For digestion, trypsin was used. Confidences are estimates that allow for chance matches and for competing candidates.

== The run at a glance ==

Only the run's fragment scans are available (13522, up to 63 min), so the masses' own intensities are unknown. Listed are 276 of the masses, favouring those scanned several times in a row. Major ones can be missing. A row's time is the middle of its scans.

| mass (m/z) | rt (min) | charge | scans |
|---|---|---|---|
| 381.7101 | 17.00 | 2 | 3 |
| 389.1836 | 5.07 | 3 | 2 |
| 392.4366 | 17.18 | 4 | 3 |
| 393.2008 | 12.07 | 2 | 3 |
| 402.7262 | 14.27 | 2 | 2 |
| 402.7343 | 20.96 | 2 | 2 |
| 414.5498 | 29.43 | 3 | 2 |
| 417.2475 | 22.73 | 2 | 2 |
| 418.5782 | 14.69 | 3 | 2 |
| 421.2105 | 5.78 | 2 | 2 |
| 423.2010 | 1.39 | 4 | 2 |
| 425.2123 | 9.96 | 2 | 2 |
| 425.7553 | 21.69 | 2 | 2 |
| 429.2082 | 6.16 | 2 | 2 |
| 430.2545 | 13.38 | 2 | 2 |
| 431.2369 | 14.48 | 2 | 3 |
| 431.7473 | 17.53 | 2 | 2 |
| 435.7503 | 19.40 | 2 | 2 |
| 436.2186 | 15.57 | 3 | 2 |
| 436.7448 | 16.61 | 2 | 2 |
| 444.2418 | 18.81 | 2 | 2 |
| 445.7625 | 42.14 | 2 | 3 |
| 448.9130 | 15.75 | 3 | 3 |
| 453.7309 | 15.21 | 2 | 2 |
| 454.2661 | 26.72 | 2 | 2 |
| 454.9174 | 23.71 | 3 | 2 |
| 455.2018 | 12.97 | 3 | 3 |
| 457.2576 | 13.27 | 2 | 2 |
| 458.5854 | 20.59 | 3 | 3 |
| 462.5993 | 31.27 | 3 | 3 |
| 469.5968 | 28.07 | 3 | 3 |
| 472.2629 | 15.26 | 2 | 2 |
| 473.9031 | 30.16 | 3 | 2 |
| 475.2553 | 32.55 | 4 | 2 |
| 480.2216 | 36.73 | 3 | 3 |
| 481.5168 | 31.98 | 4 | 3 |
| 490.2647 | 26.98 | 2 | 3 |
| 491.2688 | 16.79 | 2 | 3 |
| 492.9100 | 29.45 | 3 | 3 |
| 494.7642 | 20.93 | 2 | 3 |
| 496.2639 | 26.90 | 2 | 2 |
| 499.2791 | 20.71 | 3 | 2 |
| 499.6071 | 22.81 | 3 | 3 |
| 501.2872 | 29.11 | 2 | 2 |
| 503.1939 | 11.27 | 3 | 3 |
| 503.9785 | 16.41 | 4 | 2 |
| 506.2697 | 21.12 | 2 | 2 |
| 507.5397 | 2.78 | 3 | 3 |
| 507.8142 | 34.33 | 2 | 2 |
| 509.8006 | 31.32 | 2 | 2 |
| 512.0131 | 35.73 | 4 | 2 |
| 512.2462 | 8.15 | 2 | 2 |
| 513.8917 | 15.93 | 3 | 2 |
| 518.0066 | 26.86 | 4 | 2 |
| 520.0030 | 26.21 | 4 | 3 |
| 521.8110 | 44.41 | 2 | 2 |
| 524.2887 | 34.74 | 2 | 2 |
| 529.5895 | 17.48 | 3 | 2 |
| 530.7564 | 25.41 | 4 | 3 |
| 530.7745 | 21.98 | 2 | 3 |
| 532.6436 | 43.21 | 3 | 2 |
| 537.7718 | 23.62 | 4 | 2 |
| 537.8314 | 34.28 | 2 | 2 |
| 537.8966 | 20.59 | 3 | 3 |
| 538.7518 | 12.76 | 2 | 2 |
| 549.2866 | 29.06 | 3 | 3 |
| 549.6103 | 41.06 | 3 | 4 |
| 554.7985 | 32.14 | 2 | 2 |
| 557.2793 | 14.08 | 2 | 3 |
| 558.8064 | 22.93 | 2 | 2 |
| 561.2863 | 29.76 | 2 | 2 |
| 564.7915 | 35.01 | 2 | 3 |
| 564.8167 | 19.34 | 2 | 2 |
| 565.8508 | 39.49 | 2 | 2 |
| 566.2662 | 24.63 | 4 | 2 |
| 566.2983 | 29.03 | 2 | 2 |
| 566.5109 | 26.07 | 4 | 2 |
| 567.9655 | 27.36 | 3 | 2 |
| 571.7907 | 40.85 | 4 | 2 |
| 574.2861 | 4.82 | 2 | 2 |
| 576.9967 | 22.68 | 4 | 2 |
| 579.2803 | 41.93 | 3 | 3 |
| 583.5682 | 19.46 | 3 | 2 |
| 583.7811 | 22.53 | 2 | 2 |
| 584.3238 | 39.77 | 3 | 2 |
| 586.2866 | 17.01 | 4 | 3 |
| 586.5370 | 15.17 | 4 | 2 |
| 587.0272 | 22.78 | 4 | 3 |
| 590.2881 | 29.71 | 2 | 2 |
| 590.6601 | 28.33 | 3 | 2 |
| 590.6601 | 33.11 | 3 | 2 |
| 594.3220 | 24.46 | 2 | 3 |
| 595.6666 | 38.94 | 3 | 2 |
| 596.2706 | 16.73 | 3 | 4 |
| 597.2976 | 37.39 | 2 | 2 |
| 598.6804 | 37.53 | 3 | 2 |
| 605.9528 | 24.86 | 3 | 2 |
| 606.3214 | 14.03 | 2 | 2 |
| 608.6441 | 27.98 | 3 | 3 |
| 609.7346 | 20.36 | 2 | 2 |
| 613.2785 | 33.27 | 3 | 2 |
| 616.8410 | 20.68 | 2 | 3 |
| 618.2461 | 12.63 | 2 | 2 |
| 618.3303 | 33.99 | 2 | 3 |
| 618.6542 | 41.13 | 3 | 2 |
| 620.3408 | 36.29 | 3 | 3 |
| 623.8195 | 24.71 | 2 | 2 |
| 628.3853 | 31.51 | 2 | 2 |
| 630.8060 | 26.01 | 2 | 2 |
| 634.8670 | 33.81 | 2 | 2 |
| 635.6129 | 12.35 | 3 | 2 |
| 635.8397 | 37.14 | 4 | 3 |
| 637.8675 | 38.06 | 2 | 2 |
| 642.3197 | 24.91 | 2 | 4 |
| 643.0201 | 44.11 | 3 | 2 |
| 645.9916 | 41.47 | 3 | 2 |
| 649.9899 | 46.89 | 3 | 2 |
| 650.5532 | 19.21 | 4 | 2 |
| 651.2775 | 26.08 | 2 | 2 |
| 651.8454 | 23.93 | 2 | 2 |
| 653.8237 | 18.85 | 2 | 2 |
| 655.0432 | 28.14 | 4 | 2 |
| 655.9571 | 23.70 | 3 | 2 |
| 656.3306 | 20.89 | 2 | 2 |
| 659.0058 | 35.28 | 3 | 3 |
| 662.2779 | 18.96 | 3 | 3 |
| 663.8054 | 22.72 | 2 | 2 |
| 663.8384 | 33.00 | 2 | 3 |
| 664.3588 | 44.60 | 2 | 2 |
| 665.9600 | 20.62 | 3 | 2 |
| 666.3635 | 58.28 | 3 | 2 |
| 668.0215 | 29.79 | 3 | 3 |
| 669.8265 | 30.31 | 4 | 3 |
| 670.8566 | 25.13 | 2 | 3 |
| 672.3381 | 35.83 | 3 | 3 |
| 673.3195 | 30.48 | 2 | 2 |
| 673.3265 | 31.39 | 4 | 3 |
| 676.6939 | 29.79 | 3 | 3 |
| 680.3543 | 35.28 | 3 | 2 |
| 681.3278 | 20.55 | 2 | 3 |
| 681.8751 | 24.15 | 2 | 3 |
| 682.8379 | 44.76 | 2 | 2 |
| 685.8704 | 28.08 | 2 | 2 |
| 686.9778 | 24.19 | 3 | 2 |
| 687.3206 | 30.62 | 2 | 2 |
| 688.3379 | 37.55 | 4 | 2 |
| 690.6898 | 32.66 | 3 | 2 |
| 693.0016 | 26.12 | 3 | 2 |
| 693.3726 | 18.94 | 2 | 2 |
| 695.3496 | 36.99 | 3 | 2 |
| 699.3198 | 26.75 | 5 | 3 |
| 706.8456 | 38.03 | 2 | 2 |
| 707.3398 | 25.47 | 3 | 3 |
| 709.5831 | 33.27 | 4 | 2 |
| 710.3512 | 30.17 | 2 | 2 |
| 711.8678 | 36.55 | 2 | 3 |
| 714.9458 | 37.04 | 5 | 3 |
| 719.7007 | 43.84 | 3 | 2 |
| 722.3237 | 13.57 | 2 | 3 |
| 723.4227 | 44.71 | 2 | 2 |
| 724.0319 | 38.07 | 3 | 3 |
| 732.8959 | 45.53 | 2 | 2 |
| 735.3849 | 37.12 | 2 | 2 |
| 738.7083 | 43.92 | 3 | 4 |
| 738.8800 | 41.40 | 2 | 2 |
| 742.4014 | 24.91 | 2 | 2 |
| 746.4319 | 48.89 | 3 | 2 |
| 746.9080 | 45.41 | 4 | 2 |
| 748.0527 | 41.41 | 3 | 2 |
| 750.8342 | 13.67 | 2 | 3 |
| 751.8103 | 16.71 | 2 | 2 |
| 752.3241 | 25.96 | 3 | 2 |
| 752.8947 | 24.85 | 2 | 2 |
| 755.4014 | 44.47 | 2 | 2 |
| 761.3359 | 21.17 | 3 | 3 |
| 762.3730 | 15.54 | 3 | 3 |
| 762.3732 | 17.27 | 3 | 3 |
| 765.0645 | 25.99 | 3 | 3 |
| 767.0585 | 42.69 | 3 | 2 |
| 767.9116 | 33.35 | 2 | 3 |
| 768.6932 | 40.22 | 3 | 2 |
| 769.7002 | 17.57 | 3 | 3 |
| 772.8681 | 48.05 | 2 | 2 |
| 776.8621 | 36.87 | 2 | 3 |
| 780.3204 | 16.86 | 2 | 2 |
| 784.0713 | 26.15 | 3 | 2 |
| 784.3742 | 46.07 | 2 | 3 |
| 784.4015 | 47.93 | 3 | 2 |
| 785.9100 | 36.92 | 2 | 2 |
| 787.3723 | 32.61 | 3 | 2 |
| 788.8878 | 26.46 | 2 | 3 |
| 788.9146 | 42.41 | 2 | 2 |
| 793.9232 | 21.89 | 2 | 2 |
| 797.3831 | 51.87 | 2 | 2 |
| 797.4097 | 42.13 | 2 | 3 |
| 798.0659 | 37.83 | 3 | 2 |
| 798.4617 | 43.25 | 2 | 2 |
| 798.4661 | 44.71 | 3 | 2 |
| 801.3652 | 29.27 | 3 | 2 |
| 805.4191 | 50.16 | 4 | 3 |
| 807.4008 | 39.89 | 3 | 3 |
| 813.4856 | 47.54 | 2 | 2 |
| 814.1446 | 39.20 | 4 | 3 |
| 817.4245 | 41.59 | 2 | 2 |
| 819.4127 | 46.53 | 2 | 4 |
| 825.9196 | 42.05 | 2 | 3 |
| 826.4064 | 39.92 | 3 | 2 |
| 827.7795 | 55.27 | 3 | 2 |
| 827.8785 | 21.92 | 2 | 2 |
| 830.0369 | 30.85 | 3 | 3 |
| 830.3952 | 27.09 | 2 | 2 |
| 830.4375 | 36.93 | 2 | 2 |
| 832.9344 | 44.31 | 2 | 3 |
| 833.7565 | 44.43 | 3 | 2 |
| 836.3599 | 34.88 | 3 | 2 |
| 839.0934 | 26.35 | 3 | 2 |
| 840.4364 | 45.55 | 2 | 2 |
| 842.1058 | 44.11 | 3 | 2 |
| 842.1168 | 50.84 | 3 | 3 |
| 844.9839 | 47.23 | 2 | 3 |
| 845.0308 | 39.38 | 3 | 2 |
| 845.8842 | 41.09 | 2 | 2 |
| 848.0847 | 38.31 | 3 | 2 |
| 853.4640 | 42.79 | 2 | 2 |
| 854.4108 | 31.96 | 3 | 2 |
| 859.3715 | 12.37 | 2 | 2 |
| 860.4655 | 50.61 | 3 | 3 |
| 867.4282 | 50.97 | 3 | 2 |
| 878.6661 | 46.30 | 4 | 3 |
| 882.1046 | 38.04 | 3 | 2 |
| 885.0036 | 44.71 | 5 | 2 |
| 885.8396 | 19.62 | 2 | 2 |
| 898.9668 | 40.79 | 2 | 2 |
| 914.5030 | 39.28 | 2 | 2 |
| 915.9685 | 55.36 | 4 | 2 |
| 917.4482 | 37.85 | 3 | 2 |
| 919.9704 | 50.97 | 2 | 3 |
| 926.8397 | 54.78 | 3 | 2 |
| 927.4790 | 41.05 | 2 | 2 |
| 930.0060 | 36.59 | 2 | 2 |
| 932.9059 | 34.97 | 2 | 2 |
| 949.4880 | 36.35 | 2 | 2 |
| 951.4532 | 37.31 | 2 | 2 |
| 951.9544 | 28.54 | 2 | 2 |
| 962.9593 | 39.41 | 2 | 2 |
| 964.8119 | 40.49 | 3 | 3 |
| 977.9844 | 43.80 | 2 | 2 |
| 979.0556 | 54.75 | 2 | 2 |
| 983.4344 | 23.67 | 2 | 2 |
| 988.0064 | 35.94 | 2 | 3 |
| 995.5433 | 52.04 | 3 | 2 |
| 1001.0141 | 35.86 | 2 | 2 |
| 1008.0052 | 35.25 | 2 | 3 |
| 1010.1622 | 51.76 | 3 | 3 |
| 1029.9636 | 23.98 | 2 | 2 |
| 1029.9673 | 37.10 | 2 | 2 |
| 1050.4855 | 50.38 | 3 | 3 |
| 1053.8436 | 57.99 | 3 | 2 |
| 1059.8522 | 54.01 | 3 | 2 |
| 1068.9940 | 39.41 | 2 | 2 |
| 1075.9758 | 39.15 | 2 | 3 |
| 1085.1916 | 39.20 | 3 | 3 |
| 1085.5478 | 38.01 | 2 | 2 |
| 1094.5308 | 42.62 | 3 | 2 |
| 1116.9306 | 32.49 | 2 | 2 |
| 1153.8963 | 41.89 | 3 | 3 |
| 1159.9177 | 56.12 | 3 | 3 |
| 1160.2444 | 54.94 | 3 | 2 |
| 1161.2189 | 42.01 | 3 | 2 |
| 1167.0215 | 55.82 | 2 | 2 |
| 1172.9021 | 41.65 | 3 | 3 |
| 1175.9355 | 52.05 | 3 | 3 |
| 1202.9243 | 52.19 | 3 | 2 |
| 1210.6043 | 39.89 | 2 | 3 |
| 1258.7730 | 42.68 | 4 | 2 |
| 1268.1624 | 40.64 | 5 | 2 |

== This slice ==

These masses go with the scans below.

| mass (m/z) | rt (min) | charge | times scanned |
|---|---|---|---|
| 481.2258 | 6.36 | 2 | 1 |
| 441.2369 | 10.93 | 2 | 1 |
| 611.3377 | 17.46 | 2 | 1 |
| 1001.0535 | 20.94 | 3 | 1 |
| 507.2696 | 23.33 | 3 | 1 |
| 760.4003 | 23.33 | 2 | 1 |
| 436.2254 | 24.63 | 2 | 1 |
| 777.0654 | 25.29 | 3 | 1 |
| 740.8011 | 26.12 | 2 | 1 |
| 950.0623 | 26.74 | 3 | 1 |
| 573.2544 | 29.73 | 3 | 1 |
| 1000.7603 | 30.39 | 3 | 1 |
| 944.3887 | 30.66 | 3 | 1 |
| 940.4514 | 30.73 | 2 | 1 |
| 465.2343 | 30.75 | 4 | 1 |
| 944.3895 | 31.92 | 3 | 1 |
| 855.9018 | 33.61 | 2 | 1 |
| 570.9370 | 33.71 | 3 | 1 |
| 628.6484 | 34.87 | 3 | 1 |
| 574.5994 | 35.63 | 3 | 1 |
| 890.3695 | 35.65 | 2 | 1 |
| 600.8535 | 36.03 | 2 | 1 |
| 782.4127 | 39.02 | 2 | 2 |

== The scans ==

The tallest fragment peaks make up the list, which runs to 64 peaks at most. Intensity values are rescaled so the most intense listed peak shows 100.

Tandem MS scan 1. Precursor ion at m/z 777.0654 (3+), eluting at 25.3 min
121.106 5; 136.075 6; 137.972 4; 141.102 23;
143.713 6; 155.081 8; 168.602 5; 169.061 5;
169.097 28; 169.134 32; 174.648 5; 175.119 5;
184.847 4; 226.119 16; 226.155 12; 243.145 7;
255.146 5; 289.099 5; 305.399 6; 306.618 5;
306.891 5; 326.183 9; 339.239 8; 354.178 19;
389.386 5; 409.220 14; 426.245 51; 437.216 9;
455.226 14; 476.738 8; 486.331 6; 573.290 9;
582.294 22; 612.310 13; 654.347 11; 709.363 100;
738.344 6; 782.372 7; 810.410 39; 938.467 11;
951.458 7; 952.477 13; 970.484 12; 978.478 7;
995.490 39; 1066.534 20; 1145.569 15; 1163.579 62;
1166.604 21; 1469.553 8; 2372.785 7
Peak assignments:
y1 175.119
y4 426.245
y6 612.310
y7 709.363
y8 810.410
y9 938.467
y10 995.490
y11 1066.534
y12 1163.579
y12++ 582.294
b7 654.347
b11 970.484
b13 1166.604
y2-NH3 255.146
y4-NH3 409.220
y12-H2O 1145.569
y12-H2O++ 573.290
b11-H2O 952.477
internal PA-CO 141.102
internal GP 155.081
internal PA 169.097
internal PAG 226.119
internal PAGQ 354.178
internal PAGQT 455.226
Potential peptides:
  LGPVSAEGTTGPVPAGQTPGEPGPR [0.90]

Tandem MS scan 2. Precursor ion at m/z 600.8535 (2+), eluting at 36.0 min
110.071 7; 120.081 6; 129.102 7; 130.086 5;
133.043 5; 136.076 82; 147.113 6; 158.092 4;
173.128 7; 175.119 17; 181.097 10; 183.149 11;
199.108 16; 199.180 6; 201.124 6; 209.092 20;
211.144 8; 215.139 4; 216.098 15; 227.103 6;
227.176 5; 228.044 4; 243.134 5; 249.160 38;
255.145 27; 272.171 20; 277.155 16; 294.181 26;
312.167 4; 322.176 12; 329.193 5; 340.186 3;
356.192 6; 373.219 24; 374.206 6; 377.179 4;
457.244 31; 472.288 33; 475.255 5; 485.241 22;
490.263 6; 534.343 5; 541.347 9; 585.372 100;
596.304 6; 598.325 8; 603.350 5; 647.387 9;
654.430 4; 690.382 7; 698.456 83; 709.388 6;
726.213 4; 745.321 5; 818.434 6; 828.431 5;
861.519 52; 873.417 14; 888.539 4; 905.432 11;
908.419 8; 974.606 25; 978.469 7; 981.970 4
Peak assignments:
y1 175.119
y2 272.171
y3 373.219
y4 472.288
y5 585.372
y6 698.456
y7 861.519
y8 974.606
b2 227.103
b3 340.186
y1-NH3 158.092
y2-NH3 255.145
y3-NH3 356.192
b2-H2O 209.092
b3-H2O 322.176
b4-H2O 485.241
b5-H2O 598.325
a2 199.108
internal VT-CO 173.128
internal PL-CO 183.149
internal IL-CO 199.180
internal VT 201.124
internal PL 211.144
internal IL 227.176
internal LY-CO 249.160
internal LY 277.155
internal PLY 374.206
Y immonium 136.076
Potential peptides:
  EPLYILVTPR [0.99]

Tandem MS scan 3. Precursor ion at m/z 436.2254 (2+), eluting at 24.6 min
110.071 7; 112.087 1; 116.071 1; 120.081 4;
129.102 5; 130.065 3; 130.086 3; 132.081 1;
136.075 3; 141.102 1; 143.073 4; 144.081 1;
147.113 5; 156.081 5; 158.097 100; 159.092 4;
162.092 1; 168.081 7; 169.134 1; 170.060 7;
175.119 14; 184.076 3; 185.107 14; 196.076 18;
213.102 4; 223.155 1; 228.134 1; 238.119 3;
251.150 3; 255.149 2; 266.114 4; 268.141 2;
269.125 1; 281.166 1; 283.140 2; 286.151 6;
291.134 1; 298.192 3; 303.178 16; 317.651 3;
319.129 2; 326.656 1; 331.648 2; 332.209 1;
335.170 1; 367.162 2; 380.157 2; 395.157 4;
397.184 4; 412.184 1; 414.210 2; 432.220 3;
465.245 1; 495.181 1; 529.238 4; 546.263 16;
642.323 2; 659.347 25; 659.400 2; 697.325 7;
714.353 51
Peak assignments:
y1 175.119
y2 303.178
y4++ 238.119
y5 546.263
y6 659.347
b1 213.102
b6 697.325
y2-NH3 286.151
y5-NH3 529.238
y6-NH3 642.323
a1 185.107
a2 298.192
R-NH3 immonium 112.087
W immonium 159.092
Potential peptides:
  [Delta:H(2)C(2)]-WIADGQR [0.85]

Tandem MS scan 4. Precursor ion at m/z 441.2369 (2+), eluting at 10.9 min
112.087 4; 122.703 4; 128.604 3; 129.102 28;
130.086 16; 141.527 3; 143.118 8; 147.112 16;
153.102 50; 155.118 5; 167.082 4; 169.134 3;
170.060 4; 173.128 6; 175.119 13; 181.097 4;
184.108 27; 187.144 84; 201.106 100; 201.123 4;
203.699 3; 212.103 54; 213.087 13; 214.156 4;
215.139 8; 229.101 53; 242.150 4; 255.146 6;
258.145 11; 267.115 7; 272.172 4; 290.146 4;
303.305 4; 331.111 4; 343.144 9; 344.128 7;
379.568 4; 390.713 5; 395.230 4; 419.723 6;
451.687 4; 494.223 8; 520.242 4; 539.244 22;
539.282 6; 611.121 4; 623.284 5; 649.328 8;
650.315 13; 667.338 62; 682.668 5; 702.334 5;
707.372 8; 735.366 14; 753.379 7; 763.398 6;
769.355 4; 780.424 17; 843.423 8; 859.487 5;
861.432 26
Peak assignments:
y1 147.112
y4 539.282
y5 667.338
y6 780.424
y6++ 390.713
b2 215.139
b4 494.223
b6 735.366
y1-H2O 129.102
y1-NH3 130.086
y2-NH3 258.145
y5-H2O 649.328
y5-NH3 650.315
y6-NH3 763.398
a2 187.144
a6 707.372
Potential peptides:
  TLQELQK + a sodium ion in place of a proton (+21.982 Da) (site open) [0.90]

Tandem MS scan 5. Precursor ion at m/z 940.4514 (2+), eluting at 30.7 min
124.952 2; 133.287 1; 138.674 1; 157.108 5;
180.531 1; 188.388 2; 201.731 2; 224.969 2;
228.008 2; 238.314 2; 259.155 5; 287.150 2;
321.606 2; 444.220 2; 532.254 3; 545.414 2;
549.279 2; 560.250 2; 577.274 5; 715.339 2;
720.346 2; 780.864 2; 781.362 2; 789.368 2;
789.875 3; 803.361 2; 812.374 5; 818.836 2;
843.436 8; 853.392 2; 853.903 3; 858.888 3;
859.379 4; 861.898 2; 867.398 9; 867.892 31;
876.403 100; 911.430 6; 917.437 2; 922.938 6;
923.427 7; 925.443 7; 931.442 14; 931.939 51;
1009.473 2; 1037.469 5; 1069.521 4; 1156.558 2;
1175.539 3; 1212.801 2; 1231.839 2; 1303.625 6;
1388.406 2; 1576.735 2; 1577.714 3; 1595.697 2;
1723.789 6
Peak assignments: none
Potential peptides: no peptide assigned

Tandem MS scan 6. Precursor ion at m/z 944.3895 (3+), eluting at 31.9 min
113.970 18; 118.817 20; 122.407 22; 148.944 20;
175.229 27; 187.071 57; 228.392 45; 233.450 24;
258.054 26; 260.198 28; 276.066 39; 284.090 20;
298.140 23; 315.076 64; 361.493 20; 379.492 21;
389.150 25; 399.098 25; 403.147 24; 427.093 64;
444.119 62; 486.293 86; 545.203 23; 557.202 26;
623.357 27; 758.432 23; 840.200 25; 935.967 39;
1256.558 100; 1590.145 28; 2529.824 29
Peak assignments:
y2 260.198
y4 486.293
y5 623.357
y11 1256.558
b2 258.054
b3 315.076
b4 444.119
b5 557.202
b4-NH3 427.093
internal GE 187.071
internal DC[Carbamidomethyl] 276.066
internal N[Ammonia-loss]GE 284.090
internal LDC[Carbamidomethyl] 389.150
internal TGED 403.147
Potential peptides:
  C[Carbamidomethyl]N[Ammonia-loss]GELDC[Carbamidomethyl]ITGEDEVGC[Carbamidomethyl]EETGHPEIK [0.40]

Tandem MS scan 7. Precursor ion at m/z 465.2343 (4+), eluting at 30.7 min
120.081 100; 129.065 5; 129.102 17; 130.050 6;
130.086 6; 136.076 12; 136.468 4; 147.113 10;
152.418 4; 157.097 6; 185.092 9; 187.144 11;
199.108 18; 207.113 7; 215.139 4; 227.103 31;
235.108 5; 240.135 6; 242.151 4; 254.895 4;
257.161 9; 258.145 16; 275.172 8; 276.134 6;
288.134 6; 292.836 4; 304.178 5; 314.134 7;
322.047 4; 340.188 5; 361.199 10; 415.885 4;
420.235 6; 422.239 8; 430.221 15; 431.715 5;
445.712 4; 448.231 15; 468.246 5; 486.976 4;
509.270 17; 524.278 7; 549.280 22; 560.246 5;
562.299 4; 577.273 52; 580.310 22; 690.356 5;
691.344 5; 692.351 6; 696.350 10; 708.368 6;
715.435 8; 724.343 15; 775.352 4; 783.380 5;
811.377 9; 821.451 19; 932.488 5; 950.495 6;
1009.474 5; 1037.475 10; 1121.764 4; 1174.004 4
Peak assignments:
y1 147.113
y2 275.172
y3 422.239
y4 509.270
y5 580.310
y6 708.368
y7 821.451
y8 950.495
y9++ 524.278
b2 304.178
b3 361.199
b4 448.231
b5 577.273
b6 724.343
b7 811.377
b9 1037.475
y1-H2O 129.102
y1-NH3 130.086
y2-H2O 257.161
y2-NH3 258.145
y5-H2O 562.299
y6-H2O 690.356
y6-NH3 691.344
y8-H2O 932.488
b4-H2O 430.221
b5-NH3 560.246
b8-H2O++ 445.712
b14-H2O++ 783.380
a4 420.235
a5 549.280
a6 696.350
a9 1009.474
internal SP-CO 157.097
internal SP 185.092
internal PE-CO 199.108
internal FS-CO 207.113
internal PE 227.103
internal FS 235.108
internal LQ 242.151
internal FQ 276.134
internal SPE 314.134
internal PEL 340.188
internal PELQ 468.246
F immonium 120.081
Potential peptides:
  RFGSEFSPELQASFQK [0.99]

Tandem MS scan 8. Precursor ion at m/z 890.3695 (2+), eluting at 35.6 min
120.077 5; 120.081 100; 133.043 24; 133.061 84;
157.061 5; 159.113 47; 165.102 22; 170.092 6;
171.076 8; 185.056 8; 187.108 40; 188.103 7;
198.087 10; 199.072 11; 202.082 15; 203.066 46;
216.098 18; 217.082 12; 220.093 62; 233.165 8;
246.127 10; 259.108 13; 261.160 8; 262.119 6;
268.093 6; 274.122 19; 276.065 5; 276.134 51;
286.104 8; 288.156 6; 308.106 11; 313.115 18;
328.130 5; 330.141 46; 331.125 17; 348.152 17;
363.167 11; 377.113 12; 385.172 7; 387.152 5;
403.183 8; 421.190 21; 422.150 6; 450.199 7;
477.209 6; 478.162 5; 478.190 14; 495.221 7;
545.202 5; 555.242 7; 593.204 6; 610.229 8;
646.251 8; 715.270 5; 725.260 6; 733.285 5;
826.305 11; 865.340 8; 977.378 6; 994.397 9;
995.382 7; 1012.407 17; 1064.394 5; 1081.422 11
Peak assignments:
y1 133.061
y2 220.093
y3 348.152
y4 495.221
b2 187.108
b3 288.156
b4 403.183
b8 865.340
b9 1012.407
y2-H2O 202.082
y2-NH3 203.066
y3-H2O 330.141
y3-NH3 331.125
y4-H2O 477.209
y4-NH3 478.190
b4-H2O 385.172
b5-H2O 545.202
b6-H2O 646.251
b7-H2O 733.285
b9-H2O 994.397
b9-NH3 995.382
a2 159.113
internal QS-CO 188.103
internal QS-H2O 198.087
internal TD-H2O 199.072
internal QS 216.098
internal TD 217.082
internal LF-CO 233.165
internal C[Carbamidomethyl]L-CO 246.127
internal LF 261.160
internal NF 262.119
internal C[Carbamidomethyl]L 274.122
internal DC[Carbamidomethyl] 276.065
internal FQ 276.134
internal FC[Carbamidomethyl] 308.106
internal FQS 363.167
internal TDC[Carbamidomethyl] 377.113
internal FC[Carbamidomethyl]L 421.190
internal NFC[Carbamidomethyl] 422.150
internal TSNF 450.199
internal TDC[Carbamidomethyl]T 478.162
F immonium 120.081
C(cam) immonium 133.043
Potential peptides:
  SVTDC[Carbamidomethyl]TSNFC[Carbamidomethyl]LFQSN [0.99]

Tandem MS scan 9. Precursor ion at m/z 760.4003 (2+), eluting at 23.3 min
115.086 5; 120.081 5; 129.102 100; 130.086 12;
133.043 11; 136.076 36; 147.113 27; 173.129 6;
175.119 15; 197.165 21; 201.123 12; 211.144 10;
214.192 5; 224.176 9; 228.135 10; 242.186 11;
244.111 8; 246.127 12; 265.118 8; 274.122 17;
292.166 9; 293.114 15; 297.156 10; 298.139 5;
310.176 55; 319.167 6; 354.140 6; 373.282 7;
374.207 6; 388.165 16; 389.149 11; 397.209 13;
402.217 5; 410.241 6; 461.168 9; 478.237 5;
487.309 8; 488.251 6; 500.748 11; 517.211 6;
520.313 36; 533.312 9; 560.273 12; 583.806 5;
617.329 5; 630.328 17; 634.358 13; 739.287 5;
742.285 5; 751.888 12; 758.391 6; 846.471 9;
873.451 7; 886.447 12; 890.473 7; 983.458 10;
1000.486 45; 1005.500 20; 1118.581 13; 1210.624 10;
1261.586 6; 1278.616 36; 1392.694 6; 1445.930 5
Peak assignments:
y1 147.113
y2 310.176
y4 520.313
y5 634.358
y7 890.473
y8 1005.500
y9 1118.581
y10 1278.616
b2 242.186
b3 402.217
b5 630.328
b6 758.391
b7 886.447
b8 1000.486
b8++ 500.748
b10 1210.624
y1-H2O 129.102
y1-NH3 130.086
y2-H2O 292.166
y5-NH3 617.329
y7-NH3 873.451
y10-NH3 1261.586
b2-H2O 224.176
b8-NH3 983.458
a2 214.192
precursor-NH3++ 751.888
internal PL 211.144
internal IC[Carbamidomethyl]-CO 246.127
internal IC[Carbamidomethyl] 274.122
internal PLY 374.207
internal C[Carbamidomethyl]LD 389.149
internal NPLY 488.251
internal C[Carbamidomethyl]LDQ 517.211
C(cam) immonium 133.043
Y immonium 136.076
Potential peptides:
  KIC[Carbamidomethyl]LDQQNPLYK [0.99]

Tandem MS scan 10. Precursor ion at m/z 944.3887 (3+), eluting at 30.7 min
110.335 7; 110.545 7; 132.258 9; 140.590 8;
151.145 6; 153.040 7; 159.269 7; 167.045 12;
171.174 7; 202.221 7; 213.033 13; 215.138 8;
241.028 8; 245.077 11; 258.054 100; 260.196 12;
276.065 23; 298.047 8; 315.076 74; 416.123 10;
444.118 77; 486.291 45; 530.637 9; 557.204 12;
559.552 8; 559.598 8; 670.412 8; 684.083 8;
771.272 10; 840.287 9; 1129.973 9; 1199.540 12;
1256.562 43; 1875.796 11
Peak assignments:
y2 260.196
y4 486.291
y10 1199.540
y11 1256.562
b2 258.054
b3 315.076
b4 444.118
b5 557.204
b2-NH3 241.028
b3-NH3 298.047
a4 416.123
internal IT 215.138
internal ED 245.077
internal DC[Carbamidomethyl] 276.065
Potential peptides:
  C[Carbamidomethyl]N[Ammonia-loss]GELDC[Carbamidomethyl]ITGEDEVGC[Carbamidomethyl]EETGHPEIK [0.40]

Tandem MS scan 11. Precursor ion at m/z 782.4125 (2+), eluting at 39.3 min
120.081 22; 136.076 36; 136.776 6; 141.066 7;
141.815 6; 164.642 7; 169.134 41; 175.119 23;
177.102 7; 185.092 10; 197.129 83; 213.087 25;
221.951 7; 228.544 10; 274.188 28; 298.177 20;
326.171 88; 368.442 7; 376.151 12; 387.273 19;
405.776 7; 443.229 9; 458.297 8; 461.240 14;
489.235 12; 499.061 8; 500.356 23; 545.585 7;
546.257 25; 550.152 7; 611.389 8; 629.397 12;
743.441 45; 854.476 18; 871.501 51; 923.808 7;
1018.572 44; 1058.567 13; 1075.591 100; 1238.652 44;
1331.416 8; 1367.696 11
Peak assignments:
y1 175.119
y2 274.188
y3 387.273
y4 500.356
y5 629.397
y6 743.441
y7 871.501
y8 1018.572
y9 1075.591
y10 1238.652
y11 1367.696
b2 197.129
b3 326.171
b4 489.235
b5 546.257
y5-H2O 611.389
y7-NH3 854.476
y9-NH3 1058.567
a2 169.134
a3 298.177
a4 461.240
F immonium 120.081
Y immonium 136.076
Potential peptides:
  [Delta:H(2)C(2)]-LGEYGFQNELIVR [0.90]

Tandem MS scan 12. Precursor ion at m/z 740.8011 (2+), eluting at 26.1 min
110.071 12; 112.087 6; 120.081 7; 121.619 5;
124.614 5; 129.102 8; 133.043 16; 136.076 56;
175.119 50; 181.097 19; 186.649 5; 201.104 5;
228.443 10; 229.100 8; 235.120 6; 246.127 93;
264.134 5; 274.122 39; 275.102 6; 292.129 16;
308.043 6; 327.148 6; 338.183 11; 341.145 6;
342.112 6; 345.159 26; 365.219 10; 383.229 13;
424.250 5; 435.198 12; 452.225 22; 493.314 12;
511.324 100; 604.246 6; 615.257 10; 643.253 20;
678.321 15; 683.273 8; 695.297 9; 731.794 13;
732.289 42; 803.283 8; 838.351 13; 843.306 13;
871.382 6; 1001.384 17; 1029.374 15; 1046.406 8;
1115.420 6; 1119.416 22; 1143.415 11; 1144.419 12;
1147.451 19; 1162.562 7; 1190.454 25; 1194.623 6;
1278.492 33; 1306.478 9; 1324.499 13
Peak assignments:
y1 175.119
y2 338.183
y3 452.225
y5 678.321
y6 838.351
y9++ 604.246
b2 274.122
b3 345.159
b5 643.253
b6 803.283
b8 1029.374
b9 1143.415
b10 1306.478
y3-NH3 435.198
y8-NH3 1119.416
y9-NH3 1190.454
b3-H2O 327.148
a1 133.043
a2 246.127
a5 615.257
a8 1001.384
a9 1115.420
a10 1278.492
precursor-H2O++ 731.794
precursor-NH3++ 732.289
internal PEN 341.145
R-NH3 immonium 112.087
F immonium 120.081
Y immonium 136.076
b9 isotope 1144.419
Potential peptides:
  C[Carbamidomethyl]LAFEC[Carbamidomethyl]PENYR with a sodium ion in place of a proton (+21.982 Da); the site is not settled [0.90]

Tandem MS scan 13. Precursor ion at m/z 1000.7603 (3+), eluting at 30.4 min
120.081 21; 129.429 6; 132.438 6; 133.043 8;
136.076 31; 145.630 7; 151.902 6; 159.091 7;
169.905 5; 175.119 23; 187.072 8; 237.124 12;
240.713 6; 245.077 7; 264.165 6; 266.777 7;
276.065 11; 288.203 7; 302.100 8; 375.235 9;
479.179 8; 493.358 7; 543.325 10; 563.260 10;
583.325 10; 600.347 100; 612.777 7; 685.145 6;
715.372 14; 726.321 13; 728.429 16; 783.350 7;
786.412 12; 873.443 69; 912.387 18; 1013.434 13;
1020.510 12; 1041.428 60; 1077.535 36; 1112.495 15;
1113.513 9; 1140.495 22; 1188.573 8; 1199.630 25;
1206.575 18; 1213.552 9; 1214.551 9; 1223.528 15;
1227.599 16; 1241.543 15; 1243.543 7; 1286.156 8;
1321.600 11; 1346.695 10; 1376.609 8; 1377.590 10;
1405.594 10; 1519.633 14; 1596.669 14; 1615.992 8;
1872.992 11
Peak assignments:
y1 175.119
y2 288.203
y3 375.235
y5 543.325
y6 600.347
y7 715.372
y9 873.443
y10 1020.510
y11 1077.535
y12 1206.575
y13 1321.600
y15 1596.669
b4 563.260
b5 726.321
b7 912.387
b8 1041.428
b9 1140.495
b10 1241.543
b12 1519.633
y6-NH3 583.325
y12-H2O 1188.573
b10-H2O 1223.528
a8 1013.434
a9 1112.495
a10 1213.552
internal GE 187.072
internal DE 245.077
internal DC[Carbamidomethyl] 276.065
internal DEG 302.100
internal YGEE 479.179
F immonium 120.081
C(cam) immonium 133.043
Y immonium 136.076
a10 isotope 1214.551
Potential peptides:
  DRYQYGEEVTYDC[Carbamidomethyl]DEGFGTDGPASIR [0.99]

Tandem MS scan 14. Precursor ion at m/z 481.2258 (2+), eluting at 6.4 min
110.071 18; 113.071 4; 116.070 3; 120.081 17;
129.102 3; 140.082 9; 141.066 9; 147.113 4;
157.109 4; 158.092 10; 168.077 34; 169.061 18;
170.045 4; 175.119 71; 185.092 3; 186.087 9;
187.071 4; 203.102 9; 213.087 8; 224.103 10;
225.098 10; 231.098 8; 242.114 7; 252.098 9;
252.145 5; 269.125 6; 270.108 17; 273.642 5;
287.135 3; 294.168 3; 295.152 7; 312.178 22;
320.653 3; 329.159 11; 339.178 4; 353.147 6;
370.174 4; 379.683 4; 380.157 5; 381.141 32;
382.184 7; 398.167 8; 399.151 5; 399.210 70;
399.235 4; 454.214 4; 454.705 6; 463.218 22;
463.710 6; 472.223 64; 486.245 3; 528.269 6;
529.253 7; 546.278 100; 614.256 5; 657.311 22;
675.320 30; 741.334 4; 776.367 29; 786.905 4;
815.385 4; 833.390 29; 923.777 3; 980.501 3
Peak assignments:
y1 175.119
y2 312.178
y3 399.210
y4 546.278
y4++ 273.642
y5 675.320
y6 776.367
y7 833.390
b2 186.087
b3 287.135
y1-H2O 157.109
y2-H2O 294.168
y2-NH3 295.152
y3-NH3 382.184
y4-H2O 528.269
y4-NH3 529.253
y5-H2O 657.311
y5-H2O++ 329.159
y6-H2O++ 379.683
y7-H2O 815.385
b2-H2O 168.077
b2-NH3 169.061
b3-H2O 269.125
b3-NH3 270.108
b4-H2O 398.167
b4-NH3 399.151
a2 158.092
precursor-H2O++ 472.223
internal TE-CO 203.102
internal TE-H2O 213.087
internal SH 225.098
internal TE 231.098
H immonium 110.071
F immonium 120.081
Potential peptides:
  QGTEFSHR [0.99]

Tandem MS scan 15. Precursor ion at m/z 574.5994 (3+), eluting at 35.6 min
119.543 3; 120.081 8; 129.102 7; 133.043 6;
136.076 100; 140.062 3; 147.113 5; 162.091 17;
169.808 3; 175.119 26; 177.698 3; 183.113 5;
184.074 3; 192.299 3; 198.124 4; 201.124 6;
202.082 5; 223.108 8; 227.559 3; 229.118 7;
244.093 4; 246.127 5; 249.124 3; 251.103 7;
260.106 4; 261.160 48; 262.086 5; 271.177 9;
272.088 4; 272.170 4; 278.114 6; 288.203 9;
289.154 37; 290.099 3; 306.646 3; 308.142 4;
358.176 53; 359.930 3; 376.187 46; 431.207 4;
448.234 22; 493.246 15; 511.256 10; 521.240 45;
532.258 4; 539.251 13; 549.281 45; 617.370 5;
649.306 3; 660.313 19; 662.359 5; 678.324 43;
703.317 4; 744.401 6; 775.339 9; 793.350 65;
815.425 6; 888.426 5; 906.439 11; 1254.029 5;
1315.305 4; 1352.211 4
Peak assignments:
y1 175.119
y2 288.203
y3 448.234
y4 549.281
y5 678.324
y6 793.350
y7 906.439
b2 289.154
b3 376.187
b4 539.251
y2-NH3 271.177
y3-NH3 431.207
y4-NH3 532.258
y5-H2O 660.313
y6-H2O 775.339
y7-H2O 888.426
b3-H2O 358.176
b4-H2O 521.240
a2 261.160
a4 511.256
internal LD-CO 201.124
internal YS-CO 223.108
internal LD 229.118
internal YS 251.103
internal TC[Carbamidomethyl] 262.086
internal YN 278.114
C(cam) immonium 133.043
Y immonium 136.076
Potential peptides:
  [Delta:H(2)C(2)]-VYSYYNLDETC[Carbamidomethyl]IR [0.90]

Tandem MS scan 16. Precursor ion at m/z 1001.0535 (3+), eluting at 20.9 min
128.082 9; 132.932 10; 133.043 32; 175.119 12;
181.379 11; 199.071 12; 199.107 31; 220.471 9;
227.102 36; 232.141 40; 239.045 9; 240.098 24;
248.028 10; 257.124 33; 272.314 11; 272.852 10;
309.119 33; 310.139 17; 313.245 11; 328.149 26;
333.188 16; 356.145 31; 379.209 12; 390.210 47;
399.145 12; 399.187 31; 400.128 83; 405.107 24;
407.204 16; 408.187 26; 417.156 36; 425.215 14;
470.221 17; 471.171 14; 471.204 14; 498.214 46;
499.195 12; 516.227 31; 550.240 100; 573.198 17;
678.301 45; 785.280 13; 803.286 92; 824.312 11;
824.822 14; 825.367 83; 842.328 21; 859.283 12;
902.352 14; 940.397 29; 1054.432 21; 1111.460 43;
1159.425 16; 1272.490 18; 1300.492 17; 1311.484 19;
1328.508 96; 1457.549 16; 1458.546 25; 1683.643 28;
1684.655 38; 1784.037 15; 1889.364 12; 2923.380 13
Peak assignments:
y1 175.119
y2 232.141
y3 333.188
y4 390.210
y5 550.240
y6 678.301
y7 825.367
y8 940.397
y9 1054.432
y10 1111.460
y12 1328.508
y13 1457.549
y15 1683.643
y15++ 842.328
b2 257.124
b3 417.156
b4 516.227
y12-NH3 1311.484
b2-NH3 240.098
b3-H2O 399.145
b3-NH3 400.128
b4-H2O 498.214
b4-NH3 499.195
b11-H2O 1300.492
internal PT 199.107
internal PE 227.102
internal PTE-H2O 310.139
internal PTE 328.149
internal PEE 356.145
internal PTEA 399.187
internal C[Carbamidomethyl]ED 405.107
internal EDPE 471.171
internal PEEGC[Carbamidomethyl] 573.198
C(cam) immonium 133.043
y13 isotope 1458.546
y15 isotope 1684.655
Potential peptides:
  QQC[Carbamidomethyl]VPTEAC[Carbamidomethyl]EDPEEGC[Carbamidomethyl]GNDFQC[Carbamidomethyl]GTGR [0.99]

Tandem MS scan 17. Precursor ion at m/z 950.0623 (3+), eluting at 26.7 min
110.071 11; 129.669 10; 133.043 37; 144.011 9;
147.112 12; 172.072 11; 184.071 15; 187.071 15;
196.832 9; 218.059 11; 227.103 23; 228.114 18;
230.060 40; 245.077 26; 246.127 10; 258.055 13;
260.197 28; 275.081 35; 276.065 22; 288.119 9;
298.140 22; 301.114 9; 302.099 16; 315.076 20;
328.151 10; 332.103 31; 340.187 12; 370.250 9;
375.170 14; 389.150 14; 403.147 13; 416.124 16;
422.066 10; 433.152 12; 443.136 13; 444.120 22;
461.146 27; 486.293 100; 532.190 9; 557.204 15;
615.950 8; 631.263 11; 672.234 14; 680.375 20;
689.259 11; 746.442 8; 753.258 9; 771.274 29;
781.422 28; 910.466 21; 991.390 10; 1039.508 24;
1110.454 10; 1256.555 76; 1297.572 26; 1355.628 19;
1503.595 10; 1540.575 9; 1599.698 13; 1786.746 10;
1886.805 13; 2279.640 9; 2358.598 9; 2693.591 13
Peak assignments:
y1 147.112
y2 260.197
y4 486.293
y6 680.375
y7 781.422
y8 910.466
y9 1039.508
y11 1256.555
y12 1355.628
y14 1599.698
y17 1886.805
b2 275.081
b3 332.103
b4 461.146
b6 689.259
b2-NH3 258.055
b3-NH3 315.076
b4-H2O 443.136
b4-NH3 444.120
b5-NH3 557.204
b6-NH3 672.234
a1 133.043
a4 433.152
internal NG 172.072
internal GE 187.071
internal GC[Carbamidomethyl] 218.059
internal PE 227.103
internal ED 245.077
internal DC[Carbamidomethyl] 276.065
internal TGE 288.119
internal NGE 301.114
internal GED 302.099
internal PEI 340.187
internal C[Carbamidomethyl]IT 375.170
internal LDC[Carbamidomethyl] 389.150
internal TGED 403.147
H immonium 110.071
Potential peptides:
  C[Carbamidomethyl]NGELDC[Carbamidomethyl]ITGEDEVGC[Carbamidomethyl]EETGHPEIK [0.99]

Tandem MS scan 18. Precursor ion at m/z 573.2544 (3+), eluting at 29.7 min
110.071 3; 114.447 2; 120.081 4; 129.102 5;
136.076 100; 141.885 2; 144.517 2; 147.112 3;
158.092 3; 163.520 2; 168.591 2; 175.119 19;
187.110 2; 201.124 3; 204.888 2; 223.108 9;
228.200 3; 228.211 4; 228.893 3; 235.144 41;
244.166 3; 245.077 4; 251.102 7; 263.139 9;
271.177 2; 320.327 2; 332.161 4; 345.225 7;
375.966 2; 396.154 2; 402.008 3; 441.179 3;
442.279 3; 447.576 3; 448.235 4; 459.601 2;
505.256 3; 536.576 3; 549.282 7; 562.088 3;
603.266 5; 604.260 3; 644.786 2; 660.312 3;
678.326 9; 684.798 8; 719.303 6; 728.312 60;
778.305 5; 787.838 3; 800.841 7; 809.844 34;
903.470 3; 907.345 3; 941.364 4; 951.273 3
Compared with scan 15, the neutral mass is about 4.03 Da lighter. Recurring here: scan 15's y1, y3, y4 and y5.
Peak assignments:
y1 175.119
y3 448.235
y4 549.282
y5 678.326
y9++ 603.266
y10++ 684.798
y11++ 728.312
y12++ 809.844
b2 263.139
y1-NH3 158.092
y2-NH3 271.177
y5-H2O 660.312
y11-H2O++ 719.303
y12-H2O++ 800.841
b3-H2O 332.161
a2 235.144
internal YS-CO 223.108
internal YS 251.102
internal YYN 441.179
Y immonium 136.076
Potential peptides:
  VYSYYNLDETC[Carbamidomethyl]IR + a sodium ion in place of a proton (+21.982 Da) (site open) [0.90]

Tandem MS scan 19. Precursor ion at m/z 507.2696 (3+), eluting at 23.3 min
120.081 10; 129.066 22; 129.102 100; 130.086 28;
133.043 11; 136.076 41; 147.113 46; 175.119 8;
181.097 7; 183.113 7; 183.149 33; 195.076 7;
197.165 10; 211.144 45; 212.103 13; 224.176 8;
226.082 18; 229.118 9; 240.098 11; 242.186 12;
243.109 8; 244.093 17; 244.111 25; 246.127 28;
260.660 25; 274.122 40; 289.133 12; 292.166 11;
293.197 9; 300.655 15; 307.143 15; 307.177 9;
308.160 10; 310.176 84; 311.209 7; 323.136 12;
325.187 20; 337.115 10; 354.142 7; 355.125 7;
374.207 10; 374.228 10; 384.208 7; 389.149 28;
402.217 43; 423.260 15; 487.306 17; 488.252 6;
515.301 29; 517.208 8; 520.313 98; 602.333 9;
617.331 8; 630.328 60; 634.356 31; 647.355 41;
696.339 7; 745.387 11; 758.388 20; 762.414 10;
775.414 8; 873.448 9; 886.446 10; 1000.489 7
The same neutral mass as scan 9, at another charge and at about the same time. Recurring here: that scan's b5, b6, b7, b8, y1, y2, y4 and y5.
Peak assignments:
y1 147.113
y2 310.176
y3 423.260
y4 520.313
y4++ 260.660
y5 634.356
y6 762.414
b2 242.186
b3 402.217
b4 515.301
b5 630.328
b6 758.388
b7 886.446
b8 1000.489
y1-H2O 129.102
y1-NH3 130.086
y2-H2O 292.166
y5-NH3 617.331
y6-NH3 745.387
y7-NH3 873.448
b2-H2O 224.176
b3-H2O 384.208
a4 487.306
a5 602.333
internal PL-CO 183.149
internal PL 211.144
internal NP 212.103
internal LD 229.118
internal QN 243.109
internal DQ 244.093
internal IC[Carbamidomethyl]-CO 246.127
internal IC[Carbamidomethyl] 274.122
internal NPL 325.187
internal PLY 374.207
internal C[Carbamidomethyl]LD 389.149
internal NPLY 488.252
internal C[Carbamidomethyl]LDQ 517.208
C(cam) immonium 133.043
Y immonium 136.076
Potential peptides:
  KIC[Carbamidomethyl]LDQQNPLYK [0.99]

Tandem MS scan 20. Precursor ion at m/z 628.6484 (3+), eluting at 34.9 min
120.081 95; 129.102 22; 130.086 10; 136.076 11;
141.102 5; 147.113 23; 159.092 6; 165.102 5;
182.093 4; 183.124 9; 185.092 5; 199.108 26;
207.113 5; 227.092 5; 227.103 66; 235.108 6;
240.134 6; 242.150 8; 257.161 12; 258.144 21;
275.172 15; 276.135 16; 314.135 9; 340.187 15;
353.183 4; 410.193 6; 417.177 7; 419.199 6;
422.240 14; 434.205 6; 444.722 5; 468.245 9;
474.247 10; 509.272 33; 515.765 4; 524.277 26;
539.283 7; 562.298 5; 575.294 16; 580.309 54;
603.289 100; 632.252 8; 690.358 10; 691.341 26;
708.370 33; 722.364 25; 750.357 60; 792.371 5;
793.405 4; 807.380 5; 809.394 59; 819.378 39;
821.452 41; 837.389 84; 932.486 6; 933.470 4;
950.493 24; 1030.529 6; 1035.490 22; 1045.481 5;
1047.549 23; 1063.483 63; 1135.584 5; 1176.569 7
Compared with scan 7, the neutral mass is about 26.02 Da heavier. Shared peaks include scan 7's y2, y3, y4, y5, y6, y7, y8 and y9++. Shifted by that mass: scan 7's b4 to 474.247, b5 to 603.289, b6 to 750.357, b7 to 837.389, b9 to 1063.483.
Peak assignments:
y1 147.113
y2 275.172
y3 422.240
y4 509.272
y5 580.309
y6 708.370
y7 821.452
y8 950.493
y9 1047.549
y9++ 524.277
b1 183.124
b4 474.247
b5 603.289
b6 750.357
b7 837.389
b7++ 419.199
b9 1063.483
b10 1176.569
y1-H2O 129.102
y1-NH3 130.086
y2-H2O 257.161
y2-NH3 258.144
y5-H2O 562.298
y6-H2O 690.358
y6-NH3 691.341
y8-H2O 932.486
y8-NH3 933.470
y9-NH3 1030.529
y9-NH3++ 515.765
b7-H2O 819.378
b7-H2O++ 410.193
b9-H2O 1045.481
a5 575.294
a6 722.364
a7 809.394
a9 1035.490
internal SP 185.092
internal PE-CO 199.108
internal FS-CO 207.113
internal PE 227.103
internal FS 235.108
internal LQ 242.150
internal FQ 276.135
internal SPE 314.135
internal PEL 340.187
internal QASF 434.205
internal PELQ 468.245
internal PELQA 539.283
F immonium 120.081
Potential peptides:
  [Delta:H(2)C(2)]-RFGSEFSPELQASFQK [0.80]

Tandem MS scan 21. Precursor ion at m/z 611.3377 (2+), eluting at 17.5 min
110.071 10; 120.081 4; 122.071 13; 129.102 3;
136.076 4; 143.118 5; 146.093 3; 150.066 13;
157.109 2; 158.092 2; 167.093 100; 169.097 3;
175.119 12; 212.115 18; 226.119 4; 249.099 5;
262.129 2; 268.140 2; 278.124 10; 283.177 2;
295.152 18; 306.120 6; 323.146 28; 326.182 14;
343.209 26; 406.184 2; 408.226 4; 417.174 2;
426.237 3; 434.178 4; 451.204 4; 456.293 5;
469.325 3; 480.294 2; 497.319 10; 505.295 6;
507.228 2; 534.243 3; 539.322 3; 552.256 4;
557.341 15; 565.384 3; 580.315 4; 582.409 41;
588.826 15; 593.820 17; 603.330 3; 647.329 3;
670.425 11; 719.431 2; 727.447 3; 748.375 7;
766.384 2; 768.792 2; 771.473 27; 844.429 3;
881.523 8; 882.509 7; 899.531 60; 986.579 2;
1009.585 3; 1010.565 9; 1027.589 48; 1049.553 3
Peak assignments:
y1 175.119
y3 343.209
y4 456.293
y5 557.341
y6 670.425
y7 771.473
y8 899.531
y9 1027.589
b2 323.146
b3 451.204
b4 552.256
b6 766.384
y1-H2O 157.109
y1-NH3 158.092
y3-NH3 326.182
y8-H2O 881.523
y8-NH3 882.509
y9-H2O 1009.585
y9-NH3 1010.565
y9-H2O++ 505.295
b2-NH3 306.120
b3-NH3 434.178
b4-H2O 534.243
b5-H2O 647.329
b6-H2O 748.375
a1 167.093
a2 295.152
internal PA 169.097
H immonium 110.071
Potential peptides:
  H[Carbamidomethyl]QQTITIPAR [0.55]
  [Carbamidomethyl]-HQQTITIPAR [0.35]
These differ only in where the modification sits.

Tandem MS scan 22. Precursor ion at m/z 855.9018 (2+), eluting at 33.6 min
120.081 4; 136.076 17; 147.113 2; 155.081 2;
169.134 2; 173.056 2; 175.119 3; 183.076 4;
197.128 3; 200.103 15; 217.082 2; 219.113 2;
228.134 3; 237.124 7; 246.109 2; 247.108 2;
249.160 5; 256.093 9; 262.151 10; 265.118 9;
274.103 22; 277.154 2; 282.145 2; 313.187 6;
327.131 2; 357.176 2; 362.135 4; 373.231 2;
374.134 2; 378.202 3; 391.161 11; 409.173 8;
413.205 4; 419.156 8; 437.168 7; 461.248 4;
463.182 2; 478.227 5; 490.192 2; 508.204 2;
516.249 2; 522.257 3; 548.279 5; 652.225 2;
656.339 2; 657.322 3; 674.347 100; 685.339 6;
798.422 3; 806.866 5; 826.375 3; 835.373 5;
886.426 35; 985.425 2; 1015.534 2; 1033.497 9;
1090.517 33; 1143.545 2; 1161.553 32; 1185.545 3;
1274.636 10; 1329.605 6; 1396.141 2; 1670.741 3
Peak assignments:
y1 175.119
y2 262.151
y4 478.227
y6 674.347
y8 886.426
y9 1033.497
y10 1090.517
y11 1161.553
y12 1274.636
b2 173.056
b3 274.103
b4 437.168
y6-H2O 656.339
y6-NH3 657.322
y11-H2O 1143.545
b3-H2O 256.093
b4-H2O 419.156
a3 246.109
a4 409.173
internal PV-CO 169.134
internal PV 197.128
internal DT 217.082
internal TY-CO 237.124
internal TY-H2O 247.108
internal YI-CO 249.160
internal TY 265.118
internal YI 277.154
internal TYI 378.202
internal PVSE 413.205
F immonium 120.081
Y immonium 136.076
Potential peptides:
  GDTYIAGFPDPVSESR [0.99]

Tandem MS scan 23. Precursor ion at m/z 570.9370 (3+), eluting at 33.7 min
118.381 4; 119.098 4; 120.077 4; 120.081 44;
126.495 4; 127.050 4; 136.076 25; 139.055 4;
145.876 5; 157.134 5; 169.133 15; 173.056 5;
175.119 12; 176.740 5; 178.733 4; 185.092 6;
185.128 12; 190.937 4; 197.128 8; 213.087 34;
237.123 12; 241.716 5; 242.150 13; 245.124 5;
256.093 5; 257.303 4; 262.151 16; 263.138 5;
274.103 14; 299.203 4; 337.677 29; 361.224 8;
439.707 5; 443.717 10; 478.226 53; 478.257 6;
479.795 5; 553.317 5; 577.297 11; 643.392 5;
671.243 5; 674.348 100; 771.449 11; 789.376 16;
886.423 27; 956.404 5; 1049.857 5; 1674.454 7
The same neutral mass as scan 22, at another charge and at about the same time. The peaks in common include that scan's b2, b3, y1, y2, y4, y6 and y8.
Peak assignments:
y1 175.119
y2 262.151
y4 478.226
y5 577.297
y6 674.348
y6++ 337.677
y7 789.376
y8 886.423
y8++ 443.717
b2 173.056
b3 274.103
y2-NH3 245.124
b3-H2O 256.093
internal IA-CO 157.134
internal PV-CO 169.133
internal PD-CO 185.092
internal IA 185.128
internal PV 197.128
internal PD 213.087
internal IAG 242.150
F immonium 120.081
Y immonium 136.076
Potential peptides:
  GDTYIAGFPDPVSESR [0.99]

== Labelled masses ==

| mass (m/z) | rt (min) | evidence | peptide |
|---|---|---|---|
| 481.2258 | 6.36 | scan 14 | QGTEFSHR |
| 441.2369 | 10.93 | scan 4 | TLQELQK + a sodium ion in place of a proton (+21.982 Da) (site open) |
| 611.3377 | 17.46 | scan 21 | H[Carbamidomethyl]QQTITIPAR (site uncertain) |
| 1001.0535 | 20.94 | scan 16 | QQC[Carbamidomethyl]VPTEAC[Carbamidomethyl]EDPEEGC[Carbamidomethyl]GNDFQC[Carbamidomethyl]GTGR |
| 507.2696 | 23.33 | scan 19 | KIC[Carbamidomethyl]LDQQNPLYK |
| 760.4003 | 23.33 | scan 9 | KIC[Carbamidomethyl]LDQQNPLYK |
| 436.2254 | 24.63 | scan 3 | [Delta:H(2)C(2)]-WIADGQR |
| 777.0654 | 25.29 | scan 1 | LGPVSAEGTTGPVPAGQTPGEPGPR |
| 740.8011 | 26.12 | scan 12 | C[Carbamidomethyl]LAFEC[Carbamidomethyl]PENYR with a sodium ion in place of a proton (+21.982 Da) (unlocalised) |
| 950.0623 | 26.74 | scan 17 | C[Carbamidomethyl]NGELDC[Carbamidomethyl]ITGEDEVGC[Carbamidomethyl]EETGHPEIK |
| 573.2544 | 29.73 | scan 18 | VYSYYNLDETC[Carbamidomethyl]IR and a sodium ion in place of a proton (+21.982 Da), position not fixed by the fragments |
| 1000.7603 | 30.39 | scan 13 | DRYQYGEEVTYDC[Carbamidomethyl]DEGFGTDGPASIR |
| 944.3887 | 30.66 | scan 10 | C[Carbamidomethyl]N[Ammonia-loss]GELDC[Carbamidomethyl]ITGEDEVGC[Carbamidomethyl]EETGHPEIK (only a guess) |
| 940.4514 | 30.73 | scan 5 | unlabelled |
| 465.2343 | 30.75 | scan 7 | RFGSEFSPELQASFQK |
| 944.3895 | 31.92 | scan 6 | C[Carbamidomethyl]N[Ammonia-loss]GELDC[Carbamidomethyl]ITGEDEVGC[Carbamidomethyl]EETGHPEIK (only a guess) |
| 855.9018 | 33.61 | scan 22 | GDTYIAGFPDPVSESR |
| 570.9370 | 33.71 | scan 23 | GDTYIAGFPDPVSESR |
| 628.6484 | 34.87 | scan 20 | [Delta:H(2)C(2)]-RFGSEFSPELQASFQK (uncertain) |
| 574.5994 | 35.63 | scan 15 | [Delta:H(2)C(2)]-VYSYYNLDETC[Carbamidomethyl]IR |
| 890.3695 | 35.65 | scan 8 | SVTDC[Carbamidomethyl]TSNFC[Carbamidomethyl]LFQSN |
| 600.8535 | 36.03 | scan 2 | EPLYILVTPR |
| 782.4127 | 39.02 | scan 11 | [Delta:H(2)C(2)]-LGEYGFQNELIVR |